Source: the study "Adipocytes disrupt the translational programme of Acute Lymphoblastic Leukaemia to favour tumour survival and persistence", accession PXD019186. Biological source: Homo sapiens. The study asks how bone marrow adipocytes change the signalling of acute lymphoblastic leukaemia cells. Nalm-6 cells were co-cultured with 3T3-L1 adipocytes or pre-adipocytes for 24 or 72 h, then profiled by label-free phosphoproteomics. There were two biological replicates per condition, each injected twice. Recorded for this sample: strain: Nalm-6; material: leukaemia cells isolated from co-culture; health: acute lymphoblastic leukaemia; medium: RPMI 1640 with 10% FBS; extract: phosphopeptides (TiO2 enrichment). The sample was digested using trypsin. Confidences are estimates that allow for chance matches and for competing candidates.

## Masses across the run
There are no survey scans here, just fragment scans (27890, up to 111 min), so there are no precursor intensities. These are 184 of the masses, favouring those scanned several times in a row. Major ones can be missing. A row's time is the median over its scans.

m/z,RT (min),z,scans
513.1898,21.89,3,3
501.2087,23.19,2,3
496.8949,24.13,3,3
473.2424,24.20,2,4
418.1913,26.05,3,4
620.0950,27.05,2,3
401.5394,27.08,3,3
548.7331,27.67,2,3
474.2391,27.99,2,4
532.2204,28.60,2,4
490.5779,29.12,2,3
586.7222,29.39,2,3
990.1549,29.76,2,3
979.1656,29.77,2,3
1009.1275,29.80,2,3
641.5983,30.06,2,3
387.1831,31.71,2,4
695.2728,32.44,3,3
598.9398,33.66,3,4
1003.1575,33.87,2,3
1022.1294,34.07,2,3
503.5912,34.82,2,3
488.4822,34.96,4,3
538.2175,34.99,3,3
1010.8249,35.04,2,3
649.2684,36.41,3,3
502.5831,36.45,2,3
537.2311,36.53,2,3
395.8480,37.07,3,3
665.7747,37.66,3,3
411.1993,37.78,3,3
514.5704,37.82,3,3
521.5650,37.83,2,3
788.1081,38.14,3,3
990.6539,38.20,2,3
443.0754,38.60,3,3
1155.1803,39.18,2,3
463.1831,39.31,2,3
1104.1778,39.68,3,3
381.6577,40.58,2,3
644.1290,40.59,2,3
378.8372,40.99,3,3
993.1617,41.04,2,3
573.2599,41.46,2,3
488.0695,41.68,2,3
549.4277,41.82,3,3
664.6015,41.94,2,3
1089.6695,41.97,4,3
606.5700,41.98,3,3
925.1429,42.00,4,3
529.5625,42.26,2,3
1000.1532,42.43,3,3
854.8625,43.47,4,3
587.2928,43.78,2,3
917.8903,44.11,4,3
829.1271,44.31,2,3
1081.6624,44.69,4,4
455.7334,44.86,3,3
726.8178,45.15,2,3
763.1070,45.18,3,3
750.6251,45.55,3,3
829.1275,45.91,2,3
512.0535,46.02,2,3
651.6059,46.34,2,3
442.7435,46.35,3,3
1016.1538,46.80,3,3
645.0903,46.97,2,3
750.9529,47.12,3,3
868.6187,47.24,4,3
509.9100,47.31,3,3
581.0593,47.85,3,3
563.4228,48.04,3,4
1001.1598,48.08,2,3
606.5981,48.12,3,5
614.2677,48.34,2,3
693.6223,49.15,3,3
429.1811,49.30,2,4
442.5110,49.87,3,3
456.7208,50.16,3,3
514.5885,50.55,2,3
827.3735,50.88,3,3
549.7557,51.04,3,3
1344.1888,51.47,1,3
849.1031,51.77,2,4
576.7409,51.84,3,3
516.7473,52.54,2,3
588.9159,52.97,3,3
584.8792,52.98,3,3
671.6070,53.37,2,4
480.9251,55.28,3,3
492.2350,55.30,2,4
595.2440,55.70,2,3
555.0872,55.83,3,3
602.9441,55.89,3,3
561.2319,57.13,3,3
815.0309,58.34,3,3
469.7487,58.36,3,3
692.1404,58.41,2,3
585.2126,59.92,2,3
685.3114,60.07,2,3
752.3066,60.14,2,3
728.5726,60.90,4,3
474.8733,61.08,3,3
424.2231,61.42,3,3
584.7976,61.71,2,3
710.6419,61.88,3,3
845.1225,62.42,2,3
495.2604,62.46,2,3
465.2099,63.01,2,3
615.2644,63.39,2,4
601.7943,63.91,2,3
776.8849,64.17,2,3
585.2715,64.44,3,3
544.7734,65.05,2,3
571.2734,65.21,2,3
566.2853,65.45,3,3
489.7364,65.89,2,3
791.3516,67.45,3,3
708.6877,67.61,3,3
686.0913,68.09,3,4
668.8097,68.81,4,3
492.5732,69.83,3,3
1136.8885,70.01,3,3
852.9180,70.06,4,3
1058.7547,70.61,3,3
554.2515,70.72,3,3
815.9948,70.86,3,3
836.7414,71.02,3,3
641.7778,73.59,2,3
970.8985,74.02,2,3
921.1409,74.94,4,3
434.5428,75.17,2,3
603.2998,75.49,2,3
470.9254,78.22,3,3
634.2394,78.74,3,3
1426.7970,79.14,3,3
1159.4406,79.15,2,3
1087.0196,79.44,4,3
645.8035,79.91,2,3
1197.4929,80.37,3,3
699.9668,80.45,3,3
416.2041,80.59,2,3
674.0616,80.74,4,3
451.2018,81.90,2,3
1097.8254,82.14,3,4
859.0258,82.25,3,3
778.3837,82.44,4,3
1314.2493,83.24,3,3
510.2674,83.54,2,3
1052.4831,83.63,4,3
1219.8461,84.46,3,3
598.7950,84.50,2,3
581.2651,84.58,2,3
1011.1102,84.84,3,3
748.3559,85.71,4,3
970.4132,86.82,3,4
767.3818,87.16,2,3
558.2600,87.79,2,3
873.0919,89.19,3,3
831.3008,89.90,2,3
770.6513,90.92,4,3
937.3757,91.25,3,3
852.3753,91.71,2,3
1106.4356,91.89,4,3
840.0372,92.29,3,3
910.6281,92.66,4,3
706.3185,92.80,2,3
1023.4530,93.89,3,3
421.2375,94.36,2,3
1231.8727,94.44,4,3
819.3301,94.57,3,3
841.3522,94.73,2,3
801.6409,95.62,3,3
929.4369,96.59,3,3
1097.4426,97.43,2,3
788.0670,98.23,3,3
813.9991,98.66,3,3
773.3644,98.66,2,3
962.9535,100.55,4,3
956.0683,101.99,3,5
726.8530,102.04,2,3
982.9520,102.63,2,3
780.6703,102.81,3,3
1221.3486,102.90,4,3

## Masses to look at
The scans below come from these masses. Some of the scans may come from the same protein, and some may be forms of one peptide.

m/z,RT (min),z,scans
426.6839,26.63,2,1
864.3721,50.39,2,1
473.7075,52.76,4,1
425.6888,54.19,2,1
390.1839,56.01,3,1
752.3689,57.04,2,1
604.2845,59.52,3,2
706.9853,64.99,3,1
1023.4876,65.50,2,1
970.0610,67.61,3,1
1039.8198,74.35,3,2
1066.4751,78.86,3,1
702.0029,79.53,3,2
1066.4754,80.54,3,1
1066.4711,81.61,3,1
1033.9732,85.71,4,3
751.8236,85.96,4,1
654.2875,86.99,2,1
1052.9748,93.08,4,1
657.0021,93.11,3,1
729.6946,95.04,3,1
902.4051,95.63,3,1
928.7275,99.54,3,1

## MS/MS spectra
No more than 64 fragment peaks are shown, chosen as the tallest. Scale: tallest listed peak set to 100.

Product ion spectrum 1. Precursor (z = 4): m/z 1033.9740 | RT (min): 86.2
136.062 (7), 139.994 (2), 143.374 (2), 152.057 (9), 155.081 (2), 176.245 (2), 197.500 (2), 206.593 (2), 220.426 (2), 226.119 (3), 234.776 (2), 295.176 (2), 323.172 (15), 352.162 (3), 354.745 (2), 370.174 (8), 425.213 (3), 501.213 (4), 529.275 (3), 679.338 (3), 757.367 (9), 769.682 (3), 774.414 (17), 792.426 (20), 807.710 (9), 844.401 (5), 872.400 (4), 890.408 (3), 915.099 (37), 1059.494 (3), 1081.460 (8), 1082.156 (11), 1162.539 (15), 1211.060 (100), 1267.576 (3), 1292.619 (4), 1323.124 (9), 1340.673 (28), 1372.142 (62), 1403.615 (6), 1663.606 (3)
Assignments:
internal-GP: 155.081
internal-PQ: 226.119
internal-PPQ: 323.172
internal-PGSQ: 370.174
internal-PGSQM: 501.213
y4: 529.275
b8-H3PO4: 679.338
y6: 757.367
b9-H3PO4: 792.426
y23(3+): 807.710
y7: 844.401
b9-H2O: 872.400
b9: 890.408
y26(3+): 915.099
y9: 1059.494
y22(2+): 1162.539
y23(2+): 1211.060
b14-H3PO4: 1292.619
y12: 1340.673
y26(2+): 1372.142
Sequence: SGPIS[+79.9663]PASIPGSQMPPQPPGSQSESSSHPALSQSPMPQER (moderate); S[+79.9663]GPISPASIPGSQMPPQPPGSQSESSSHPALSQSPMPQER (very weak); SGPISPAS[+79.9663]IPGSQMPPQPPGSQSESSSHPALSQSPMPQER (very weak)
The site of the modification is ambiguous.

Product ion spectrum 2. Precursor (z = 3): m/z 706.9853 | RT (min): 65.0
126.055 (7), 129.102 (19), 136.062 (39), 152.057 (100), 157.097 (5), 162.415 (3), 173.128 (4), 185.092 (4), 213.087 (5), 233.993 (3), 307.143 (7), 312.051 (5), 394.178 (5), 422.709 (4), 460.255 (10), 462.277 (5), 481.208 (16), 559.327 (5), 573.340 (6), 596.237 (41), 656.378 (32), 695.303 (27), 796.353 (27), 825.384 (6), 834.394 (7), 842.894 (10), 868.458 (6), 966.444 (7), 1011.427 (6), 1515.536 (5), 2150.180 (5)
Assignments:
y1-H2O: 129.102
y2: 307.143
y3: 394.178
internal-PPPPA: 460.255
y4: 481.208
internal-PPPPAL: 573.340
y5: 596.237
y6: 695.303
y7: 796.353
y16-H3PO4(2+): 842.894
Sequence: AAPPPPALT[+79.9663]PDSQTVDSSC[+57.0215]K (strong); AAPPPPALTPDS[+79.9663]QTVDSSC[+57.0215]K (very weak)
The site of the modification is ambiguous.

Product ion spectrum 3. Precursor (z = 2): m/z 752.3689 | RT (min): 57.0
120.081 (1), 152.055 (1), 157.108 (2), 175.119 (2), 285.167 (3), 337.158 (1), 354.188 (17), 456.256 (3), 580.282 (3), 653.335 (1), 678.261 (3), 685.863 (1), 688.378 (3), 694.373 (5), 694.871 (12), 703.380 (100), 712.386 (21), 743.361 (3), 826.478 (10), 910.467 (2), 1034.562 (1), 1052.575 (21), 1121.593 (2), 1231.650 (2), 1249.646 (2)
Assignments:
y1-H2O: 157.108
y1: 175.119
b2: 285.167
b3-H3PO4: 354.188
b5-H3PO4: 580.282
b5: 678.261
parent-H3PO4(2+): 703.380
parent-H2O(2+): 743.361
y8: 826.478
y10-H2O: 1034.562
y10: 1052.575
y11-H3PO4: 1121.593
b12-H3PO4: 1231.650
y12-H3PO4: 1249.646
Sequence: RQS[+79.9663]PEPSPVTLGR (strong)

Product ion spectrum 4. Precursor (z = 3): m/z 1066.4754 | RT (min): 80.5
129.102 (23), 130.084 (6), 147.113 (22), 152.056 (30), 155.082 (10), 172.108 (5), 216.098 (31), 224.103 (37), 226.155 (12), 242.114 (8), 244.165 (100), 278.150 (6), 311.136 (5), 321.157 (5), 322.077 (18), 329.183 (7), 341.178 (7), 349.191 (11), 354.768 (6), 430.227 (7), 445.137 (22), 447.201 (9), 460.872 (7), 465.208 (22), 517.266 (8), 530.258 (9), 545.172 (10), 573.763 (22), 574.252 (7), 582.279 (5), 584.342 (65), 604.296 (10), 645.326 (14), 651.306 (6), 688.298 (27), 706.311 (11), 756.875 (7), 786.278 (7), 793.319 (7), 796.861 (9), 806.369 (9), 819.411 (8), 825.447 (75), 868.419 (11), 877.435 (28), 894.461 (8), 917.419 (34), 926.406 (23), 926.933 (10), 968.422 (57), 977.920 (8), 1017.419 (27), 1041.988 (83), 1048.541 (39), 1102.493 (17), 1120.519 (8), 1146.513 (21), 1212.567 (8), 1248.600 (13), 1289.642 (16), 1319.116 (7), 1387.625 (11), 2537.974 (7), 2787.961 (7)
Assignments:
y1-H2O: 129.102
y1-NH3: 130.084
y1: 147.113
internal-PG: 155.082
b2: 216.098
internal-PGS-H2O: 224.103
y2-H2O: 226.155
internal-PGS: 242.114
y2: 244.165
internal-PGS[+79.9663]: 322.077
b3: 329.183
b4: 430.227
b5: 517.266
y12(2+): 573.763
y6: 584.342
b6: 645.326
y18-NH3(2+): 806.369
y9: 825.447
y10-H3PO4: 894.461
y21-H3PO4(2+): 926.406
y12-H3PO4: 1048.541
y12: 1146.513
b12: 1248.600
y15-H3PO4: 1289.642
y15: 1387.625
Sequence: TNLTSQSSTTNLPGS[+79.9663]PGSPGSPGS[+79.9663]PGSPGSVPK (weak); TNLTSQSSTTNLPGSPGS[+79.9663]PGSPGS[+79.9663]PGSPGSVPK (weak)
The site of the modification is ambiguous.

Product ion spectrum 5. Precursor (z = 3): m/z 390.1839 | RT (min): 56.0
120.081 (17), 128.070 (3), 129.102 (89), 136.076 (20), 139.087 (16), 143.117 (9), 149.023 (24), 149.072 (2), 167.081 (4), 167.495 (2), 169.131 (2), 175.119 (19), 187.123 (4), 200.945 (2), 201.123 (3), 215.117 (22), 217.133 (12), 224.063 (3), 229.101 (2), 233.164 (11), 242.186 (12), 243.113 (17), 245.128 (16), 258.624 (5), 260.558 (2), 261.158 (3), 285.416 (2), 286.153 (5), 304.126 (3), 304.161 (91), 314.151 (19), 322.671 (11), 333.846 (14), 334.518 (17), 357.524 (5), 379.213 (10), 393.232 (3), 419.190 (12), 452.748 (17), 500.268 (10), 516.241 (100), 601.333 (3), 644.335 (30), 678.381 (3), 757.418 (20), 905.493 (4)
Assignments:
imm(F): 120.081
b2-H3PO4: 167.081
y1: 175.119
internal-PF-CO: 217.133
internal-FL-CO: 233.164
internal-LK: 242.186
internal-PF: 245.128
y4(2+): 258.624
internal-FL: 261.158
y2-H2O: 286.153
y2: 304.161
b3-H3PO4: 314.151
y5(2+): 322.671
y8(3+): 334.518
parent-H3PO4(3+): 357.524
y6(2+): 379.213
y3: 419.190
y7(2+): 452.748
y4: 516.241
y5: 644.335
y6: 757.418
Sequence: S[+79.9663]PFLKPDER (very strong)

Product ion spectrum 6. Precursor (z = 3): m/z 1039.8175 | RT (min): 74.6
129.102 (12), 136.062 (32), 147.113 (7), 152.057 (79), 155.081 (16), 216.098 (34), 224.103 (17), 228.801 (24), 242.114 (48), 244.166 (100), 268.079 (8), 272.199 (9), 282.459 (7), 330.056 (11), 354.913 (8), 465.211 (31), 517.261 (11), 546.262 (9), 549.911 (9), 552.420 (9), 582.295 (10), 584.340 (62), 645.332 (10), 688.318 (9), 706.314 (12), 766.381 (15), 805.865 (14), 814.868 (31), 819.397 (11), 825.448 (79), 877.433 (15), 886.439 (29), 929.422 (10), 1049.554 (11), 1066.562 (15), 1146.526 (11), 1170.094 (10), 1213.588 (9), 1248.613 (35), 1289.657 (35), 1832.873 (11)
Assignments:
y1-H2O: 129.102
y1: 147.113
internal-PG: 155.081
b2: 216.098
internal-PGS-H2O: 224.103
internal-PGS: 242.114
y2: 244.166
b5: 517.261
y6: 584.340
b6: 645.332
y18-H2O(2+): 805.865
y18(2+): 814.868
b8: 819.397
y9: 825.448
y21-H3PO4(2+): 886.439
y12: 1066.562
b12: 1248.613
y15-H3PO4: 1289.657
Sequence: TNLTSQSSTTNLPGSPGSPGS[+79.9663]PGSPGSPGSVPK (moderate); TNLTSQSSTTNLPGSPGSPGSPGS[+79.9663]PGSPGSVPK (very weak)
The site of the modification is ambiguous.

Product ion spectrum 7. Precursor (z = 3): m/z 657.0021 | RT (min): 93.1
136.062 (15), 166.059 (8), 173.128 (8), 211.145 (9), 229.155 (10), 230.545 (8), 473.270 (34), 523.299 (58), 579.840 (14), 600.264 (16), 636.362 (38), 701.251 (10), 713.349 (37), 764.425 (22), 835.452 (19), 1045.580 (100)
Assignments:
y2-H2O: 211.145
y2: 229.155
y10(2+): 523.299
y11(2+): 579.840
b7-H3PO4: 600.264
y6: 636.362
b8-H3PO4: 713.349
y8: 835.452
y10: 1045.580
Sequence: GS[+79.9663]TGDTVLLPLAQGGHRPL (very weak); GSTGDT[+79.9663]VLLPLAQGGHRPL (very weak); GST[+79.9663]GDTVLLPLAQGGHRPL (very weak)
The site of the modification is ambiguous.

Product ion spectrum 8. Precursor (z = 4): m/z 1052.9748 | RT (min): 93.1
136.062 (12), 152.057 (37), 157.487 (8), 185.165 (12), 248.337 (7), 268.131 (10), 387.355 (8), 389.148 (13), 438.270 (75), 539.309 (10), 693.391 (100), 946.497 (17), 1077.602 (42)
Assignments:
a2: 185.165
y4: 438.270
y5: 539.309
y7: 693.391
y11: 1077.602
Sequence: VLPS[+79.9663]ISLS[+79.9663]PGPQPPKS[+79.9663]PGPHSEEEDEAEPSTVPGTPPPK (very weak); VLPSIS[+79.9663]LS[+79.9663]PGPQPPKS[+79.9663]PGPHSEEEDEAEPSTVPGTPPPK (very weak); VLPSISLS[+79.9663]PGPQPPKS[+79.9663]PGPHS[+79.9663]EEEDEAEPSTVPGTPPPK (very weak)
The site of the modification is ambiguous.

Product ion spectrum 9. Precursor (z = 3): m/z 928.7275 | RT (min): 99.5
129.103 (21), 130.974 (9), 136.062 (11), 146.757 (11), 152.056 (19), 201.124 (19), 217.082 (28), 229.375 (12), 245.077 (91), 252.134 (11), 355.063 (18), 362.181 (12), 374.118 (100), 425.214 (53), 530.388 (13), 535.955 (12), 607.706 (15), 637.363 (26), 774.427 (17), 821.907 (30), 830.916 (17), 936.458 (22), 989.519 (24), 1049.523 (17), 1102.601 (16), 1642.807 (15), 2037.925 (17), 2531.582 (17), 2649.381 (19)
Assignments:
internal-IS: 201.124
a2: 217.082
b2: 245.077
b3: 374.118
y3: 425.214
y5: 637.363
y6: 774.427
y15-H3PO4(2+): 830.916
y16(2+): 936.458
y8: 989.519
y9: 1102.601
Sequence: DEEVSS[+79.9663]ADISS[+79.9663]SSEVISQHLVSYR (very weak); DEEVSS[+79.9663]ADISSSS[+79.9663]EVISQHLVSYR (very weak); DEEVS[+79.9663]SADISS[+79.9663]SSEVISQHLVSYR (very weak); DEEVS[+79.9663]SADISSSS[+79.9663]EVISQHLVSYR (very weak)
The site of the modification is ambiguous.

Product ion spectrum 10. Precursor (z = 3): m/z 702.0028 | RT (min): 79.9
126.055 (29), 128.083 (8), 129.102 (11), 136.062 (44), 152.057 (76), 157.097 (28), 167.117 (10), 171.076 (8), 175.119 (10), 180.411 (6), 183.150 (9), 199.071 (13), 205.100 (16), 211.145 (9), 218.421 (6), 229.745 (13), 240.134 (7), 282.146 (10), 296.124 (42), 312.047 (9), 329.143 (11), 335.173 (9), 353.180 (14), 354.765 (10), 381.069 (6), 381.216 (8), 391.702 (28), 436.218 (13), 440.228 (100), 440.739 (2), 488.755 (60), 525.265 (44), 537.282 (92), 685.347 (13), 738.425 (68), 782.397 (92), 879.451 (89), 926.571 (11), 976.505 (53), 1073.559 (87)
Assignments:
y1: 175.119
internal-PL-CO: 183.150
b2-H3PO4: 199.071
internal-PL: 211.145
internal-PPS: 282.146
b3-H3PO4: 296.124
internal-PPSA: 353.180
y7(2+): 391.702
y8(2+): 440.228
y9(2+): 488.755
internal-PPSATA: 525.265
y10(2+): 537.282
y6: 685.347
y7: 782.397
y8: 879.451
y9: 976.505
y10: 1073.559
Sequence: S[+79.9663]EPLPPSATAPPPPGPMQPR (weak); SEPLPPS[+79.9663]ATAPPPPGPMQPR (very weak); SEPLPPSAT[+79.9663]APPPPGPMQPR (very weak)
The site of the modification is ambiguous.

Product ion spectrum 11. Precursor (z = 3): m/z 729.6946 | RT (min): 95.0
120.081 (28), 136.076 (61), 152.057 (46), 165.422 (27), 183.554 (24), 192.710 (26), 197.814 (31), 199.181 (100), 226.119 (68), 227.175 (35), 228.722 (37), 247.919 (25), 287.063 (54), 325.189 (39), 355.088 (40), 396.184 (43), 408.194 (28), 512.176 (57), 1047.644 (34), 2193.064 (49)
Assignments:
a2: 199.181
internal-PGA: 226.119
b2: 227.175
y2: 287.063
internal-PQV: 325.189
y5: 512.176
Sequence: IIEVAPQVATQNVNPTPGAT[+79.9663]S (very weak); IIEVAPQVATQNVNPTPGATS[+79.9663] (very weak)
The site of the modification is ambiguous.

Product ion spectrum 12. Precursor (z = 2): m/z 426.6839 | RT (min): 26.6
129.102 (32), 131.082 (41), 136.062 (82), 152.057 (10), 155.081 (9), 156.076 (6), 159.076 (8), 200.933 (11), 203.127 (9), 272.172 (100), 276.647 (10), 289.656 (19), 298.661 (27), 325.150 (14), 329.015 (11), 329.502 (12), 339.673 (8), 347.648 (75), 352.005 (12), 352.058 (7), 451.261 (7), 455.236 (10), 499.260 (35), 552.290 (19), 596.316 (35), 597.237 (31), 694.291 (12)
Assignments:
a2: 131.082
internal-PG: 155.081
b2: 159.076
y2: 272.172
y6-H3PO4(2+): 298.661
y6(2+): 347.648
y5-H3PO4: 499.260
y6-H3PO4: 596.316
y5: 597.237
y6: 694.291
Sequence: SAPGTS[+79.9663]PR (strong)

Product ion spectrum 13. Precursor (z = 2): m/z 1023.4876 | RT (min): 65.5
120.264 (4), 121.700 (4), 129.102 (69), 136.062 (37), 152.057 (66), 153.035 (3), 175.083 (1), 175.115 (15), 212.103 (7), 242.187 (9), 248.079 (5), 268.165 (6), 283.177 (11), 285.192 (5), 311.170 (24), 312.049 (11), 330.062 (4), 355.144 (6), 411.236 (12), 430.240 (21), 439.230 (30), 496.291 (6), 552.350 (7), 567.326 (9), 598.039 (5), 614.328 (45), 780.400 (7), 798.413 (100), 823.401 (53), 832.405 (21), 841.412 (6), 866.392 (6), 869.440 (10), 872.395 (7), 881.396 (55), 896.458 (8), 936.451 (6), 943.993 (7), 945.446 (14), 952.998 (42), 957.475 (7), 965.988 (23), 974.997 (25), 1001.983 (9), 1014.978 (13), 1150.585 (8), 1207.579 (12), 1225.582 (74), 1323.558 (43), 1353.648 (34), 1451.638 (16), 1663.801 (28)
Assignments:
b2: 242.187
y7: 823.401
b7: 936.451
parent-NH3(2+): 1014.978
Sequence: KIRLDT[+79.9663]ETEGVPS[+79.9663]TAIR (very weak); KIRLDT[+79.9663]ETEGVPST[+79.9663]AIR (very weak); KIRLDTET[+79.9663]EGVPS[+79.9663]TAIR (very weak); KIRLDT[+79.9663]ET[+79.9663]EGVPSTAIR (very weak)
The site of the modification is ambiguous.

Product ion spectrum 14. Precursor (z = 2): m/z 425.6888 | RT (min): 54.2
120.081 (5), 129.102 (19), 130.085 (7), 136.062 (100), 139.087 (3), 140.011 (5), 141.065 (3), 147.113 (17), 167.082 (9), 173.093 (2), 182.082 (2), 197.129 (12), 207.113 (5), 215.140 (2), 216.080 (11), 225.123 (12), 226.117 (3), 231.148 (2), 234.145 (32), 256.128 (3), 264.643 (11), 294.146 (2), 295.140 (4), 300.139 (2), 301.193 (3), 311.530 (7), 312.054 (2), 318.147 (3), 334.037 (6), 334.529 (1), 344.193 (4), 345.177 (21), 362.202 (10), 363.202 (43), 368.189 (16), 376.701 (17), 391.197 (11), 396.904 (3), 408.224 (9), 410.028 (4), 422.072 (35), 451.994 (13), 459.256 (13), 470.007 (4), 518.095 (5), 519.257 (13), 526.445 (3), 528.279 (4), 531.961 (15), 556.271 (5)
Assignments:
y1-H2O: 129.102
y1-NH3: 130.085
y1: 147.113
a2: 197.129
b2-H2O: 207.113
b2: 225.123
y2: 234.145
y5-H3PO4(2+): 264.643
b3-H3PO4: 294.146
y3-H2O: 344.193
y3-NH3: 345.177
y3: 362.202
parent-H3PO4(2+): 376.701
b4-H3PO4: 391.197
y4: 459.256
b5-H3PO4: 519.257
y5-H3PO4: 528.279
Sequence: [-17.0265]-QLS[+79.9663]PQSK (very strong)

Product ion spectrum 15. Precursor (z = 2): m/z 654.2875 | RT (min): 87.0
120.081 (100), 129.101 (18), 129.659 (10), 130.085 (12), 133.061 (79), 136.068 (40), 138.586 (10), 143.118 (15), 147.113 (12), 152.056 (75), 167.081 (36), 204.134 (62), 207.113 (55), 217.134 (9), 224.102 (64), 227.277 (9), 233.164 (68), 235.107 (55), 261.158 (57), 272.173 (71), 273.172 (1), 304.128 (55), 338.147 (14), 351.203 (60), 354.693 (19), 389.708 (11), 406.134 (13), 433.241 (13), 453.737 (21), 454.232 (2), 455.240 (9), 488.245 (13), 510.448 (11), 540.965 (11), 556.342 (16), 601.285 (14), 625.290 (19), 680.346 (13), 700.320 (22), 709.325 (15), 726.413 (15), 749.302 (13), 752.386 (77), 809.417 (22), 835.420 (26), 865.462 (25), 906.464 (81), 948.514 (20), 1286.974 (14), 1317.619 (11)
Assignments:
imm(F): 120.081
y1-H2O: 129.101
y1-NH3: 130.085
y1: 147.113
y2: 204.134
a2: 207.113
internal-LF-CO: 233.164
b2: 235.107
internal-LF: 261.158
b3-H3PO4: 304.128
y3: 351.203
y9(2+): 453.737
y10-H3PO4(2+): 488.245
y7: 752.386
y8: 809.417
y9: 906.464
Sequence: SFS[+79.9663]PGNSSLFGK (very strong)

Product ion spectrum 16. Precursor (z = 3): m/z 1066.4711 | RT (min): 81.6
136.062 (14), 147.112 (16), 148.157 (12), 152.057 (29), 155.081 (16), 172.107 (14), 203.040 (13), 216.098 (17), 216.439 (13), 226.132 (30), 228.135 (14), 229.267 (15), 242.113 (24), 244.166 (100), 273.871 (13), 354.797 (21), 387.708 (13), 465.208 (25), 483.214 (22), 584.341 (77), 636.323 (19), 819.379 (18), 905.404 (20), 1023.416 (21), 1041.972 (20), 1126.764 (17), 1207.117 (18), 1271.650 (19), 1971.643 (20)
Assignments:
y1: 147.112
internal-PG: 155.081
b2: 216.098
internal-NL: 228.135
internal-PGS: 242.113
y2: 244.166
internal-PGSPGS: 483.214
y6: 584.341
b8: 819.379
y9: 905.404
y22-NH3(2+): 1023.416
Sequence: TNLTSQSSTTNLPGSPGSPGS[+79.9663]PGSPGS[+79.9663]PGSVPK (very weak); TNLTSQSSTTNLPGSPGS[+79.9663]PGSPGSPGS[+79.9663]PGSVPK (very weak); TNLTSQSSTTNLPGS[+79.9663]PGSPGSPGSPGS[+79.9663]PGSVPK (very weak); TNLTSQSSTTNLPGSPGSPGSPGS[+79.9663]PGS[+79.9663]PGSVPK (very weak)
The site of the modification is ambiguous.

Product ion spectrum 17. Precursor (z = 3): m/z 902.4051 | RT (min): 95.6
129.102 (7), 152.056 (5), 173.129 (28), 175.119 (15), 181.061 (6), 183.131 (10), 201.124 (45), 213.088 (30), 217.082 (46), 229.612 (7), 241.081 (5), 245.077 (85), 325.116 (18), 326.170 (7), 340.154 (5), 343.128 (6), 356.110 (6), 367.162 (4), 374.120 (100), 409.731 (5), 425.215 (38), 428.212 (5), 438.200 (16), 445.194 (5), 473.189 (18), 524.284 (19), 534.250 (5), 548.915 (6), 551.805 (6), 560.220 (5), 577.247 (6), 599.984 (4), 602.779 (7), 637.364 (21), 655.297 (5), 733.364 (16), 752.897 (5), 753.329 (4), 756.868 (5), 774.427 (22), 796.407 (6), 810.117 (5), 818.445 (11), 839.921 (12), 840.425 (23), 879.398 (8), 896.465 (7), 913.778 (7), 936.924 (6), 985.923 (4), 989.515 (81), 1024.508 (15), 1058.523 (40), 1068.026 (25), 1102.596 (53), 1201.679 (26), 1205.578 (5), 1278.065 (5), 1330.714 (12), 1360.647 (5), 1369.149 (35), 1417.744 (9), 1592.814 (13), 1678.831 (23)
Assignments:
internal-IS-CO: 173.129
y1: 175.119
internal-IS: 201.124
a2: 217.082
b2: 245.077
b3-H2O: 356.110
b3: 374.120
y3: 425.215
a4: 445.194
b4: 473.189
y4: 524.284
y9(2+): 551.805
b5: 560.220
y5: 637.364
y13(2+): 752.897
y6: 774.427
y14(2+): 796.407
y15(2+): 839.921
y15(2+)+i: 840.425
y16(2+): 896.465
y8: 989.515
y9: 1102.596
y10: 1201.679
y11: 1330.714
y12: 1417.744
y15: 1678.831
Sequence: DEEVSS[+79.9663]ADISSSSEVISQHLVSYR picked at isotope +1 (strong); DEEVS[+79.9663]SADISSSSEVISQHLVSYR picked at isotope +1 (very weak)
The site of the modification is ambiguous.

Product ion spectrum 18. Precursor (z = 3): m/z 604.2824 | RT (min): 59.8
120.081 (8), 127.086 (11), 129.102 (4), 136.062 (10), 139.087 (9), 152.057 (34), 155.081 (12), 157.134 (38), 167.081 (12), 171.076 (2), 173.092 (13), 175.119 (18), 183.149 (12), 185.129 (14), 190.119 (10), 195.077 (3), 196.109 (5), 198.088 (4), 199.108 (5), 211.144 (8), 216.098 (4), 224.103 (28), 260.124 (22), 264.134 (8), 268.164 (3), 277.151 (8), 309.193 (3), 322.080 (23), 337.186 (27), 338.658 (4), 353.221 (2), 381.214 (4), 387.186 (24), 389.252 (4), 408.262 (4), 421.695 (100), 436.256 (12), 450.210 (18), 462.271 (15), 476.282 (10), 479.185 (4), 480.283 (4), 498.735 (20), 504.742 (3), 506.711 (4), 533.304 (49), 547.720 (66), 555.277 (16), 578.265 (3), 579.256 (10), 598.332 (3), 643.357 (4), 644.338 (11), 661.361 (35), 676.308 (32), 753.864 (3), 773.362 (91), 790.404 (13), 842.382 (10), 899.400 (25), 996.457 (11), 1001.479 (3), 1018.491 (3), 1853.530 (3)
Assignments:
b2-H3PO4: 171.076
y1: 175.119
b4-H3PO4: 381.214
y3: 389.252
y4: 476.282
b4: 479.185
b5-H3PO4: 480.283
y5: 533.304
b5: 578.265
y6-H2O: 643.357
y6-NH3: 644.338
y6: 661.361
y7: 790.404
y9-NH3: 1001.479
y9: 1018.491
Sequence: TS[+79.9663]PLVSQNNEQGSTLR (strong); T[+79.9663]SPLVSQNNEQGSTLR (very weak)
The site of the modification is ambiguous.

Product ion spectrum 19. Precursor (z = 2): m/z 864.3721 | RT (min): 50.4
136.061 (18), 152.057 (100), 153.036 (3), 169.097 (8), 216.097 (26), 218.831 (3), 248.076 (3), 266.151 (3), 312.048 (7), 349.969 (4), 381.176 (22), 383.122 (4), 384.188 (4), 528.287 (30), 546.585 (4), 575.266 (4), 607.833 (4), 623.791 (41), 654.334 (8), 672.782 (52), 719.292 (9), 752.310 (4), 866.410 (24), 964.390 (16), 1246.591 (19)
Assignments:
internal-PA: 169.097
b2: 216.097
internal-PAP: 266.151
internal-PPAD: 381.176
b4: 384.188
y6: 528.287
y13-H3PO4(2+): 575.266
y14-H3PO4(2+): 623.791
y8-H3PO4: 654.334
y14(2+): 672.782
y8: 752.310
y10-H3PO4: 866.410
y10: 964.390
y14-H3PO4: 1246.591
Sequence: SQPAPPADPDGS[+79.9663]PGGAAR (strong)

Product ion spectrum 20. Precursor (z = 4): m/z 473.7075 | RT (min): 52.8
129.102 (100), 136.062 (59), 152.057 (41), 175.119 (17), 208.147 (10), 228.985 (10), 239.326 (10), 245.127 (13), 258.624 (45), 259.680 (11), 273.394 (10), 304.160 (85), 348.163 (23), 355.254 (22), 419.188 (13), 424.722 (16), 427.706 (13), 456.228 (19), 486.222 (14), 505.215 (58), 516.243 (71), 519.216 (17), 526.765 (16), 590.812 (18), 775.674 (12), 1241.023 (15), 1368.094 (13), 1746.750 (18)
Relative to scan 5, the neutral mass is about 723.27 Da heavier. Shared peaks include scan 5's y1, y2, y3, y4 and y4(2+).
Assignments:
y1: 175.119
y4(2+): 258.624
y2: 304.160
y3: 419.188
y4: 516.243
b8-H3PO4(2+): 519.216
Sequence: DRES[+79.9663]RS[+79.9663]PFLKPDER (strong)

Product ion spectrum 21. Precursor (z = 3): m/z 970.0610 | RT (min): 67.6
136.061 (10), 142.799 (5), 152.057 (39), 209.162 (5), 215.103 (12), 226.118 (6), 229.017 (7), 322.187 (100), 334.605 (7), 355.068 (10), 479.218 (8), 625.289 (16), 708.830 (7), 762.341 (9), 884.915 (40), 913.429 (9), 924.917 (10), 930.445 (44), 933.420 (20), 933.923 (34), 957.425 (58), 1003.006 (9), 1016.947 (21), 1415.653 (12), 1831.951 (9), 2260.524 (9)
Assignments:
b2: 215.103
internal-PQ: 226.118
y2: 322.187
y5: 625.289
y6: 762.341
y16-H3PO4(2+): 884.915
y8-NH3: 913.429
y16-H2O(2+): 924.917
y8: 930.445
y16(2+): 933.923
y18-H3PO4(2+): 1016.947
y13-H3PO4: 1415.653
Sequence: VDSSTNSSPS[+79.9663]PQQSESLS[+79.9663]PAHTSDFR (weak); VDSSTNSSPS[+79.9663]PQQSES[+79.9663]LSPAHTSDFR (very weak)
The site of the modification is ambiguous.

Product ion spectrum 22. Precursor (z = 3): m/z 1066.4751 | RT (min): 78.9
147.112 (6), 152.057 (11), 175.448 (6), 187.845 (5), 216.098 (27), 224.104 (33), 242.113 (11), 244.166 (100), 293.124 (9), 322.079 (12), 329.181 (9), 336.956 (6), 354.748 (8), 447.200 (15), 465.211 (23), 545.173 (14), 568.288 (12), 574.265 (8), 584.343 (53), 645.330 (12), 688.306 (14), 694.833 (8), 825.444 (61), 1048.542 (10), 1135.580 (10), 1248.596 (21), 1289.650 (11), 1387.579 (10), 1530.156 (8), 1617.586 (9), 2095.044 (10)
Assignments:
y1: 147.112
b2: 216.098
internal-PGS-H2O: 224.104
internal-PGS: 242.113
y2: 244.166
internal-PGS[+79.9663]: 322.079
b3: 329.181
y13-H3PO4(2+): 568.288
y6: 584.343
b6: 645.330
y9: 825.444
y12-H3PO4: 1048.542
y13-H3PO4: 1135.580
b12: 1248.596
y15-H3PO4: 1289.650
Sequence: TNLTSQSSTTNLPGS[+79.9663]PGSPGSPGS[+79.9663]PGSPGSVPK (very weak); TNLTSQSSTTNLPGSPGS[+79.9663]PGSPGS[+79.9663]PGSPGSVPK (very weak); TNLTSQSSTTNLPGS[+79.9663]PGSPGS[+79.9663]PGSPGSPGSVPK (very weak); TNLTSQSSTTNLPGSPGS[+79.9663]PGS[+79.9663]PGSPGSPGSVPK (very weak)
The site of the modification is ambiguous.

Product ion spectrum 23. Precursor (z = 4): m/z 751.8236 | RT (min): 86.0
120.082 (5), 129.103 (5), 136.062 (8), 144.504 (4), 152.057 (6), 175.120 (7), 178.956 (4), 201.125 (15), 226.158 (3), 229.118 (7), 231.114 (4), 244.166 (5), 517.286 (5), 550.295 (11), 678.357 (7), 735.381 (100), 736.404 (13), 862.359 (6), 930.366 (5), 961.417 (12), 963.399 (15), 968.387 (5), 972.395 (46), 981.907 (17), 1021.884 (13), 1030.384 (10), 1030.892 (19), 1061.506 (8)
Assignments:
imm(F): 120.082
y1: 175.120
a2: 201.125
b2: 229.118
y4: 550.295
y5: 678.357
y6: 735.381
b8: 968.387
b17-NH3(2+): 1021.884
b17(2+): 1030.384
b17(2+)+i: 1030.892
Sequence: VEEDHGWDQESSLHES[+79.9663]NPLGQEVFR (weak); VEEDHGWDQESS[+79.9663]LHESNPLGQEVFR (very weak); VEEDHGWDQES[+79.9663]SLHESNPLGQEVFR (very weak)
The site of the modification is ambiguous.

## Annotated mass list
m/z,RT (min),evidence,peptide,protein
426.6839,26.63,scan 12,SAPGTS[+79.9663]PR,MLLT1
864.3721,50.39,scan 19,SQPAPPADPDGS[+79.9663]PGGAAR,LYL1
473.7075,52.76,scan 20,DRES[+79.9663]RS[+79.9663]PFLKPDER,SCAF1
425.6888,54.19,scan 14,[-17.0265]-QLS[+79.9663]PQSK,ZC3H18
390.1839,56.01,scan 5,S[+79.9663]PFLKPDER,SCAF1
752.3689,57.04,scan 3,RQS[+79.9663]PEPSPVTLGR,BAZ1A
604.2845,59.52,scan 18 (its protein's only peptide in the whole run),TS[+79.9663]PLVSQNNEQGSTLR (site uncertain),JMJD1C (rests on one peptide)
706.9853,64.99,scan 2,AAPPPPALT[+79.9663]PDSQTVDSSC[+57.0215]K (site uncertain),SCAF1
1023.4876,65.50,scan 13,KIRLDT[+79.9663]ETEGVPS[+79.9663]TAIR (only a guess),"CDK2, if the peptide is right"
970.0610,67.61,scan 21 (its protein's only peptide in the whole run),VDSSTNSSPS[+79.9663]PQQSESLS[+79.9663]PAHTSDFR (uncertain),"BCL7B, if the peptide is right (rests on one peptide)"
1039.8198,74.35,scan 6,TNLTSQSSTTNLPGSPGSPGS[+79.9663]PGSPGSPGSVPK (site uncertain),PPP4R3A
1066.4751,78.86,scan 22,TNLTSQSSTTNLPGS[+79.9663]PGSPGSPGS[+79.9663]PGSPGSVPK (site uncertain),PPP4R3A
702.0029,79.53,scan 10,S[+79.9663]EPLPPSATAPPPPGPMQPR (site uncertain),HDAC7
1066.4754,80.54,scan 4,TNLTSQSSTTNLPGS[+79.9663]PGSPGSPGS[+79.9663]PGSPGSVPK (site uncertain),PPP4R3A
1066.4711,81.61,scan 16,TNLTSQSSTTNLPGSPGSPGS[+79.9663]PGSPGS[+79.9663]PGSVPK (only a guess),"PPP4R3A, if the peptide is right"
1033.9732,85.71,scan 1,SGPIS[+79.9663]PASIPGSQMPPQPPGSQSESSSHPALSQSPMPQER (site uncertain),ARID1B
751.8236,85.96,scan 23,VEEDHGWDQESSLHES[+79.9663]NPLGQEVFR (site uncertain),ZKSCAN8
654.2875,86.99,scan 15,SFS[+79.9663]PGNSSLFGK,NUP50
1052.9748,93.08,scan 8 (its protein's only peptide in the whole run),VLPS[+79.9663]ISLS[+79.9663]PGPQPPKS[+79.9663]PGPHSEEEDEAEPSTVPGTPPPK (only a guess),"RAD9A, if the peptide is right (rests on one peptide)"
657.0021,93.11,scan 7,GS[+79.9663]TGDTVLLPLAQGGHRPL (site uncertain),HDAC7
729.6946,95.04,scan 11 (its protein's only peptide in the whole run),IIEVAPQVATQNVNPTPGAT[+79.9663]S (only a guess),"SEPHS1, if the peptide is right (rests on one peptide)"
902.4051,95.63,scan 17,DEEVSS[+79.9663]ADISSSSEVISQHLVSYR picked at isotope +1 (site uncertain),TPR
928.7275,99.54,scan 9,DEEVSS[+79.9663]ADISS[+79.9663]SSEVISQHLVSYR (only a guess),"TPR, if the peptide is right"

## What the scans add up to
- Scans 2, 5 and 20: 3 peptides of Splicing factor, arginine/serine-rich 19 (SCAF1, Q9H7N4). These scans cover residues 869-882 and 981-1000 of its 1312 residues.
- Scans 7 and 10: 2 peptides of Histone deacetylase 7 (HDAC7, Q8WUI4). These scans cover residues 358-377 and 463-481 of its 952 residues.